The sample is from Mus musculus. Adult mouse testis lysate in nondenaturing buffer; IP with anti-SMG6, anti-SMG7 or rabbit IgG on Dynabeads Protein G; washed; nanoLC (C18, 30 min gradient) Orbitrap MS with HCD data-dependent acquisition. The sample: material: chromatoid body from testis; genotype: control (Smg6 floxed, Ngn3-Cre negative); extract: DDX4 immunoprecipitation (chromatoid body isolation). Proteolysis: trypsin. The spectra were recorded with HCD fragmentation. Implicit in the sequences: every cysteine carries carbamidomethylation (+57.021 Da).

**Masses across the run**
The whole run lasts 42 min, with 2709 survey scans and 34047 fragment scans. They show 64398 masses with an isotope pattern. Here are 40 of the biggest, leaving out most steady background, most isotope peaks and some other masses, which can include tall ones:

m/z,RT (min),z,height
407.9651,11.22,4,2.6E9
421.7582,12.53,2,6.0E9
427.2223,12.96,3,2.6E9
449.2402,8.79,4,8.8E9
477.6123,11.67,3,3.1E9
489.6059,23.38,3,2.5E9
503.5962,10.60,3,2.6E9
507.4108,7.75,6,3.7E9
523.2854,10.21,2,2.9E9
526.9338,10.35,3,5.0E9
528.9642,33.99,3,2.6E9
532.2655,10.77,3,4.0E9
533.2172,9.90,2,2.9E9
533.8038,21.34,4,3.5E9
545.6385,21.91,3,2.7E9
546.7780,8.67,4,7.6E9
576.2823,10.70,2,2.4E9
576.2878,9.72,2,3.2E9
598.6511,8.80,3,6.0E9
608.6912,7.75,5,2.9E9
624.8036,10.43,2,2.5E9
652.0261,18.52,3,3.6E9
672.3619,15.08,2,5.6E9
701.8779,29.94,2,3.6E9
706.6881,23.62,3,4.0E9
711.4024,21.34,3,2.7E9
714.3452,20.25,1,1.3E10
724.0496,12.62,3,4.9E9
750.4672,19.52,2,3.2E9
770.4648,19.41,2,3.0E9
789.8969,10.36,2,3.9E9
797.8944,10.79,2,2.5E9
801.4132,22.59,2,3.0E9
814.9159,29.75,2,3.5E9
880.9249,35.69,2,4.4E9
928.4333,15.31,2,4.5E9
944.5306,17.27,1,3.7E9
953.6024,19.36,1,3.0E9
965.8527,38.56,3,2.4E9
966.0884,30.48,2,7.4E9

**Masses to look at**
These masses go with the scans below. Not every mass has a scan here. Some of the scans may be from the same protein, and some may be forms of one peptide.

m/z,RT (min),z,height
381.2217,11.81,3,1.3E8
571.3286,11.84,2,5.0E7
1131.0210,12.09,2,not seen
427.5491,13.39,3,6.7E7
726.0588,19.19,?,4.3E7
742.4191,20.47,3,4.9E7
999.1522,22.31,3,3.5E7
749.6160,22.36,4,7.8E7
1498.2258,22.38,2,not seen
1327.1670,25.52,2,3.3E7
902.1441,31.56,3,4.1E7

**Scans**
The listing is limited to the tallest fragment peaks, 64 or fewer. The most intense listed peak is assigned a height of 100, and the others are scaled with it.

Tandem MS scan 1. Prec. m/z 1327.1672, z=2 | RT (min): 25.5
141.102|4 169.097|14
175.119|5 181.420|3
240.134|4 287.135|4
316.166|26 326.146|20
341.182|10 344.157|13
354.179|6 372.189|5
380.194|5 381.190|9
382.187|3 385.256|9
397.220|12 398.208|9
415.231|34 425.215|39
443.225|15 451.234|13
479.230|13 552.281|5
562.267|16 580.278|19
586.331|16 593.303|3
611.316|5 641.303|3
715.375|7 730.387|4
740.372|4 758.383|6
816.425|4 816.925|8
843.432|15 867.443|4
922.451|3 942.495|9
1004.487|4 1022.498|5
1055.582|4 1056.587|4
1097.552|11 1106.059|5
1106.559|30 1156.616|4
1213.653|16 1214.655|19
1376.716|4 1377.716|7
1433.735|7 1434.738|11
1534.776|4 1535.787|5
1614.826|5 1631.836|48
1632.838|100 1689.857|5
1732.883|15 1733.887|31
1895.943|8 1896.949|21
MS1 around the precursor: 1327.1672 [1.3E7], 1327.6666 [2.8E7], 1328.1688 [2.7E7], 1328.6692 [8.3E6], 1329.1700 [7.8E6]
Sequence: AGGTGVPAFYTPTGYGTLVQEGGSPIR
Certainty: very strong, 99%
Source protein: Succinyl-CoA:3-ketoacid coenzyme A transferase 2A, mitochondrial (Oxct2a, Q9JJN4)
Fragment annotation: 141.10 int. PA-CO | 169.10 int. PA | 175.12 y1 | 287.14 b4 | 316.17 int. PAF | 326.15 b5-H2O | 344.16 b5 | 385.26 y3 | 415.23 a6 | 425.22 b6-H2O | 443.23 b6 | 479.23 int. PAFY | 580.28 int. PAFYT | 586.33 y6 | 593.30 b8-H2O | 611.32 b8 | 715.38 y7 | 730.39 a9 | 740.37 b9-H2O | 758.38 b9 | 816.43 y16 2+ | 843.43 y8 | 942.50 y9 | 1004.49 b11-H2O | 1022.50 b11 | 1055.58 y10 | 1056.59 y10 iso1 | 1097.55 y21-NH3 2+ | 1106.06 y21 2+ | 1213.65 y12 | 1214.66 y12 iso1 | 1376.72 y13 | 1433.74 y14 | 1434.74 y14 iso1 | 1534.78 y15 | 1535.79 y15 iso1 | 1614.83 y16-NH3 | 1631.84 y16 | 1732.88 y17 | 1733.89 y17 iso1 | 1895.94 y18

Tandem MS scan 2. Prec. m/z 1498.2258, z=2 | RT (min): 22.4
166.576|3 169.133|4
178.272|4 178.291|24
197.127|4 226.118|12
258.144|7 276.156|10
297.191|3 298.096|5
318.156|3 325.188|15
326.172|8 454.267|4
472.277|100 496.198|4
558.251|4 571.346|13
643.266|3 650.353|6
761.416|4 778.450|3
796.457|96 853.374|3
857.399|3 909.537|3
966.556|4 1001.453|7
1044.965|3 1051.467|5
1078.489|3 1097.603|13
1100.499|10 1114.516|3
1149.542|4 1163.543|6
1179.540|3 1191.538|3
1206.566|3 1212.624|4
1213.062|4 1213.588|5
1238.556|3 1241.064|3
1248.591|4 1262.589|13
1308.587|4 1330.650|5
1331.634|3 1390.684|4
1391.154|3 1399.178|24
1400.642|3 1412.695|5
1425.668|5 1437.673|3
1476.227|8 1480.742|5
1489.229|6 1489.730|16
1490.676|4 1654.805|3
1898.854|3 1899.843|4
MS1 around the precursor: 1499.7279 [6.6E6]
Sequence: TPHCFLTGHGAEKFAEDMGIPQVPVEK
Certainty: very strong, 99%
Source protein: Isoaspartyl peptidase/L-asparaginase (Asrgl1, Q8C0M9)
Fragment annotation: 169.13 int. VP-CO | 197.13 int. VP | 226.12 int. PQ | 258.14 y2-H2O | 276.16 y2 | 298.10 int. HC | 318.16 b3-H2O | 325.19 int. PQV | 326.17 int. PVE | 454.27 y4-H2O | 472.28 y4 | 496.20 b4 | 558.25 int. HCFL | 571.35 y5 | 643.27 b5 | 650.35 int. PQVPVE | 778.45 y7-H2O | 796.46 y7 | 857.40 b7 | 909.54 y8 | 966.56 y9 | 1051.47 b9 | 1097.60 y10 | 1100.50 b20 2+ | 1179.54 b11 | 1212.62 y11 | 1213.06 b22 2+ | 1262.59 b23 2+ | 1308.59 b12 | 1330.65 y24 2+ | 1399.18 y25 2+ | 1412.70 y13 | 1489.23 precursor-H2O 2+ | 1489.73 precursor-NH3 2+ | 1898.85 b17 | 1899.84 b17 iso1

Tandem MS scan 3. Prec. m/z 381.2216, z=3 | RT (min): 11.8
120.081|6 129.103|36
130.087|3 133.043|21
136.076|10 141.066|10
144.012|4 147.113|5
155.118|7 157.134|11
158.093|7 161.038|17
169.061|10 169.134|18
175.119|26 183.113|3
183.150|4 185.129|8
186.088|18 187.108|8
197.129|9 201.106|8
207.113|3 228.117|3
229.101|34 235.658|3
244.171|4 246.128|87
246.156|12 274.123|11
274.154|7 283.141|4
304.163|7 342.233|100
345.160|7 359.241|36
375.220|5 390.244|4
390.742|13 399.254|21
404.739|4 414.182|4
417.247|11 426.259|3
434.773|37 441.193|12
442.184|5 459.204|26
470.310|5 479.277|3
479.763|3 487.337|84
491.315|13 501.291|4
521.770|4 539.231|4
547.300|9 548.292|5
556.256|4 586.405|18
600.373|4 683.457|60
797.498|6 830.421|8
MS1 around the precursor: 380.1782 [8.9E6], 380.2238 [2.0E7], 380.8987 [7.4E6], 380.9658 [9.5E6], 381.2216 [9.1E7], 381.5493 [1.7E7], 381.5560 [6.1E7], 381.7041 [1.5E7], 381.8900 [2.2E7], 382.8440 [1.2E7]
Sequence: CIANPVKLAR
Certainty: very strong, 99%
Source protein: Isoaspartyl peptidase/L-asparaginase (Asrgl1, Q8C0M9)
Fragment annotation: 133.04 a1 | 157.13 int. IA-CO | 158.09 y1-NH3 | 169.13 int. PV-CO | 175.12 y1 | 185.13 int. IA | 186.09 int. AN | 197.13 int. PV | 235.66 y4-NH3 2+ | 244.17 y4 2+ | 246.13 a2 | 246.16 y2 | 274.12 b2 | 283.14 int. ANP | 342.23 y6 2+ | 345.16 b3 | 359.24 y3 | 375.22 precursor-H2O 3+ | 390.74 y7-NH3 2+ | 399.25 y7 2+ | 426.26 y8-NH3 2+ | 434.77 y8 2+ | 441.19 b4-H2O | 459.20 b4 | 470.31 y4-NH3 | 487.34 y4 | 491.32 y9 2+ | 539.23 b5-NH3 | 556.26 b5 | 586.41 y5 | 683.46 y6 | 797.50 y7

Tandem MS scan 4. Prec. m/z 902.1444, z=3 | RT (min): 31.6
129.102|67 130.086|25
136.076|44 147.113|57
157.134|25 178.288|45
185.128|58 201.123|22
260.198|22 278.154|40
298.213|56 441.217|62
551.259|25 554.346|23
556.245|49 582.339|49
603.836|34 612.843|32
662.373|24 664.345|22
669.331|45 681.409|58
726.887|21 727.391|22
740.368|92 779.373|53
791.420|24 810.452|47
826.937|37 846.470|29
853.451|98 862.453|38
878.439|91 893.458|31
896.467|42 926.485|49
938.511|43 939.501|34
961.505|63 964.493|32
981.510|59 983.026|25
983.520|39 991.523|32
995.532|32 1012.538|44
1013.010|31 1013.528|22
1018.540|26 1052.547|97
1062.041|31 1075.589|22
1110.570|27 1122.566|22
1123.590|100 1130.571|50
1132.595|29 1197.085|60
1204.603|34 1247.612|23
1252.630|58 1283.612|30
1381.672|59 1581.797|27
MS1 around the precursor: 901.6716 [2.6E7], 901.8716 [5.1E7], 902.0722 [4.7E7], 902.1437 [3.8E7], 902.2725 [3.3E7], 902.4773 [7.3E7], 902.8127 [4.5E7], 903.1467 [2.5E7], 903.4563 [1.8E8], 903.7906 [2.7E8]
Sequence: LALFHVEQGKTVEEAAQLALDYMK
Certainty: strong, 90%
Source protein: Isoaspartyl peptidase/L-asparaginase (Asrgl1, Q8C0M9)
Fragment annotation: 129.10 y1-H2O | 130.09 y1-NH3 | 136.08 Y immonium | 147.11 y1 | 157.13 a2 | 185.13 b2 | 201.12 int. TV | 278.15 y2 | 298.21 b3 | 441.22 y3 | 554.35 a5 | 556.25 y4 | 582.34 b5 | 603.84 b11-H2O 2+ | 612.84 b11 2+ | 662.37 b12 2+ | 669.33 y5 | 681.41 b6 | 740.37 y6 | 791.42 b14 2+ | 810.45 b7 | 826.94 b15 2+ | 853.45 y7 | 862.45 b16 2+ | 896.47 precursor-NH3 3+ | 926.49 b17 2+ | 938.51 b8 | 981.51 y8 | 983.03 b18 2+ | 983.52 b18 2+ iso1 | 995.53 b9 | 1018.54 b19 2+ | 1052.55 y9 | 1062.04 y19 2+ | 1123.59 y10 | 1130.57 y20 2+ | 1132.60 b21 2+ | 1252.63 y11 | 1381.67 y12

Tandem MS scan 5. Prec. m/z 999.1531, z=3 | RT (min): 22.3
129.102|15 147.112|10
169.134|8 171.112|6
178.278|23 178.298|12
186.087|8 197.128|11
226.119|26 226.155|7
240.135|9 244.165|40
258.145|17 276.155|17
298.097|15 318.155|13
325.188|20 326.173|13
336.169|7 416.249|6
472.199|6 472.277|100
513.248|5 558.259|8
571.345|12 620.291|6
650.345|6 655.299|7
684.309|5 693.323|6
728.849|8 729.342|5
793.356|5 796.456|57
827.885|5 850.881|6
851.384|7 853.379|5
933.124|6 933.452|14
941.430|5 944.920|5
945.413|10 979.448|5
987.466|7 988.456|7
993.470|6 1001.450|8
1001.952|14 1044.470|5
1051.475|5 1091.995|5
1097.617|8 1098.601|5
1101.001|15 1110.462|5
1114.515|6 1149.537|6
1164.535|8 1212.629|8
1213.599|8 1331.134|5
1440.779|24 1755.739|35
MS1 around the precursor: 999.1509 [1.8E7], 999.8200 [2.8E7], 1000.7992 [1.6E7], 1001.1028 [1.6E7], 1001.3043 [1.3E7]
Same neutral mass as scan 2, at another charge and at about the same time. The peaks in common include scan 2's b9, y2, y4, y5, y7 and y11.
Sequence: TPHCFLTGHGAEKFAEDMGIPQVPVEK
Certainty: strong, 90%
Source protein: Isoaspartyl peptidase/L-asparaginase (Asrgl1, Q8C0M9)
Fragment annotation: 129.10 y1-H2O | 147.11 y1 | 171.11 a2 | 258.15 y2-H2O | 276.16 y2 | 318.16 b3-H2O | 325.19 int. PQV | 326.17 int. PVE | 336.17 b3 | 472.28 y4 | 571.35 y5 | 655.30 int. PHCFL | 796.46 y7 | 827.89 b15 2+ | 933.12 y25 3+ | 933.45 y25 3+ iso1 | 993.47 precursor-NH3 3+ | 1051.48 b9 | 1092.00 b20-NH3 2+ | 1212.63 y11

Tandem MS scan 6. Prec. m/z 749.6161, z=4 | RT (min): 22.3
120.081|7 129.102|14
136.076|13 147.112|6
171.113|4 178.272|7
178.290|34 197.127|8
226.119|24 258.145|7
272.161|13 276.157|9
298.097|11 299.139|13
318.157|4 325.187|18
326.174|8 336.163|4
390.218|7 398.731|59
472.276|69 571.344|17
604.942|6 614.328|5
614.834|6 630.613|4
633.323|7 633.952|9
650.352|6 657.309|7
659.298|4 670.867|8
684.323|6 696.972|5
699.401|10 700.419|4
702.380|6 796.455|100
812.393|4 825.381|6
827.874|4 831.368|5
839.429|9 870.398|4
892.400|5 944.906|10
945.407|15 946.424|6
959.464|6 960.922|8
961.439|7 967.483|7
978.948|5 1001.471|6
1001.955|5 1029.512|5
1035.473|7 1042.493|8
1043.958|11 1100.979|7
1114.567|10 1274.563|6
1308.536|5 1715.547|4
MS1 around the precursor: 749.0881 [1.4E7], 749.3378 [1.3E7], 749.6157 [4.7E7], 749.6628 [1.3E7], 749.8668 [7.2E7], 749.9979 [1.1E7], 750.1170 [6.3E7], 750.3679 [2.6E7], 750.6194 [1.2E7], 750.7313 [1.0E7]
The same neutral mass as scan 2, in a different charge state and at about the same time. Shared peaks include scan 2's y2, y4, y5 and y7.
Sequence: TPHCFLTGHGAEKFAEDMGIPQVPVEK
Certainty: strong, 90%
Source protein: Isoaspartyl peptidase/L-asparaginase (Asrgl1, Q8C0M9)
Fragment annotation: 120.08 F immonium | 129.10 y1-H2O | 147.11 y1 | 171.11 a2 | 197.13 int. VP | 226.12 int. PQ | 258.15 y2-H2O | 272.16 int. LTG | 276.16 y2 | 298.10 int. HC | 318.16 b3-H2O | 325.19 int. PQV | 336.16 b3 | 390.22 y7-NH3 2+ | 398.73 y7 2+ | 472.28 y4 | 571.34 y5 | 650.35 int. PQVPVE | 699.40 y6 | 796.46 y7 | 1043.96 b19 2+

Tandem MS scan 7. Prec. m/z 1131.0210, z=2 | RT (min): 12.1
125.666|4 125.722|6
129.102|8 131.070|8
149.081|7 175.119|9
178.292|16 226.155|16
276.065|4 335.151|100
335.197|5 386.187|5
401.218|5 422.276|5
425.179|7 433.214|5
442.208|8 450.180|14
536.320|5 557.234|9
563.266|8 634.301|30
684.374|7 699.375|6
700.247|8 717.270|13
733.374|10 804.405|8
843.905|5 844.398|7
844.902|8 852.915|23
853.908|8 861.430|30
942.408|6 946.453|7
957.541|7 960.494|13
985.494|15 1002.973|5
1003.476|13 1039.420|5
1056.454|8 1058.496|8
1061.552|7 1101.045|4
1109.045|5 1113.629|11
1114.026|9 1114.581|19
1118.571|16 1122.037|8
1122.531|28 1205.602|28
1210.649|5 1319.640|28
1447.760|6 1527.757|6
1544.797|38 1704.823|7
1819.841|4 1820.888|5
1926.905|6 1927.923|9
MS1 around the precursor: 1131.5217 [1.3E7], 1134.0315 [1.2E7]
Sequence: GAQNADCPKNSGTVGAVALDCR
Certainty: very strong, 99%
Source protein: Isoaspartyl peptidase/L-asparaginase (Asrgl1, Q8C0M9)
Fragment annotation: 175.12 y1 | 226.16 int. PK | 276.07 int. DC | 335.15 y2 | 386.19 int. CPK | 425.18 b5-NH3 | 442.21 b5 | 450.18 y3 | 557.23 b6 | 563.27 y4 | 634.30 y5 | 700.25 b7-NH3 | 717.27 b7 | 733.37 y6 | 804.41 y7 | 843.91 y16-H2O 2+ | 844.40 y8-NH3 | 852.92 y16 2+ | 861.43 y8 | 942.41 b9 | 960.49 y9 | 1002.97 y19 2+ | 1039.42 b10-NH3 | 1056.45 b10 | 1058.50 y20-NH3 2+ | 1061.55 y10 | 1118.57 y11 | 1122.04 precursor-H2O 2+ | 1122.53 precursor-NH3 2+ | 1205.60 y12 | 1319.64 y13 | 1447.76 y14 | 1527.76 y15-NH3 | 1544.80 y15 | 1704.82 y16 | 1819.84 y17 | 1926.91 b20 | 1927.92 b20 iso1

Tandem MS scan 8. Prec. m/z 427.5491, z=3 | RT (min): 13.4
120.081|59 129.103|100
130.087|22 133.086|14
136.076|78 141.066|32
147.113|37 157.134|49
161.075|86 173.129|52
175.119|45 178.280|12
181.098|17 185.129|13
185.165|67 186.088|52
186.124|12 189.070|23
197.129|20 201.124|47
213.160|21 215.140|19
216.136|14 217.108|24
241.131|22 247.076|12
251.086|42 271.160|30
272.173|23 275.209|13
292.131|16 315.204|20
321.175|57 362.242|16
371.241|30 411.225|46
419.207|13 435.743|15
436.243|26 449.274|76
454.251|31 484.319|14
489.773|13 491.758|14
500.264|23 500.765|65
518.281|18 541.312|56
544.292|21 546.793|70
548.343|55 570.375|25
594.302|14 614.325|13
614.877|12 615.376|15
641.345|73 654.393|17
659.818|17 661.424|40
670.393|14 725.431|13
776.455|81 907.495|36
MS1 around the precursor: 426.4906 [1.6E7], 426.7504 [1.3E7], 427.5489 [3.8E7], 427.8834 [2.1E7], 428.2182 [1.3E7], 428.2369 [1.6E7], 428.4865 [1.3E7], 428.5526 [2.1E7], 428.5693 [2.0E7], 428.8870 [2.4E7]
Sequence: GMGGAMDLVSSKK
Certainty: very strong, 99%
Source protein: Succinyl-CoA:3-ketoacid coenzyme A transferase 2A, mitochondrial (Oxct2a, Q9JJN4) (or a close relative)
Fragment annotation: 129.10 y1-H2O | 130.09 y1-NH3 | 147.11 y1 | 161.08 a2 | 186.09 int. GGA | 189.07 b2 | 216.14 y4-H2O 2+ | 275.21 y2 | 362.24 y3 | 449.27 y4 | 454.25 y8 2+ | 489.77 y9 2+ | 518.28 y10 2+ | 546.79 y11 2+ | 548.34 y5 | 661.42 y6 | 776.46 y7 | 907.50 y8

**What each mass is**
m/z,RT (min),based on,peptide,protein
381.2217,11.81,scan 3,CIANPVKLAR,Asrgl1
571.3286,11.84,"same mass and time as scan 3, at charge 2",CIANPVKLAR,Asrgl1
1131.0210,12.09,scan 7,GAQNADCPKNSGTVGAVALDCR,Asrgl1
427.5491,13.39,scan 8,GMGGAMDLVSSKK,Oxct2a (or a close relative)
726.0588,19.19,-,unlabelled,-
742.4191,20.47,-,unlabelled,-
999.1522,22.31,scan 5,TPHCFLTGHGAEKFAEDMGIPQVPVEK,Asrgl1
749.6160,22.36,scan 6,TPHCFLTGHGAEKFAEDMGIPQVPVEK,Asrgl1
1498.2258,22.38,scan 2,TPHCFLTGHGAEKFAEDMGIPQVPVEK,Asrgl1
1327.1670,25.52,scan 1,AGGTGVPAFYTPTGYGTLVQEGGSPIR,Oxct2a
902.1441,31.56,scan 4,LALFHVEQGKTVEEAAQLALDYMK,Asrgl1

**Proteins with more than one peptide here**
- Scans 1 and 8: 2 peptides of Succinyl-CoA:3-ketoacid coenzyme A transferase 2A, mitochondrial (Oxct2a, Q9JJN4). These scans cover residues 147-173 and 420-432 of its 520 residues. 1 of the peptides could also come from a close relative.
- Scans 2, 3, 4, 5, 6 and 7: 4 peptides of Isoaspartyl peptidase/L-asparaginase (Asrgl1, Q8C0M9). These scans cover residues 114-123, 129-155, 173-194 and 250-273 of its 326 residues.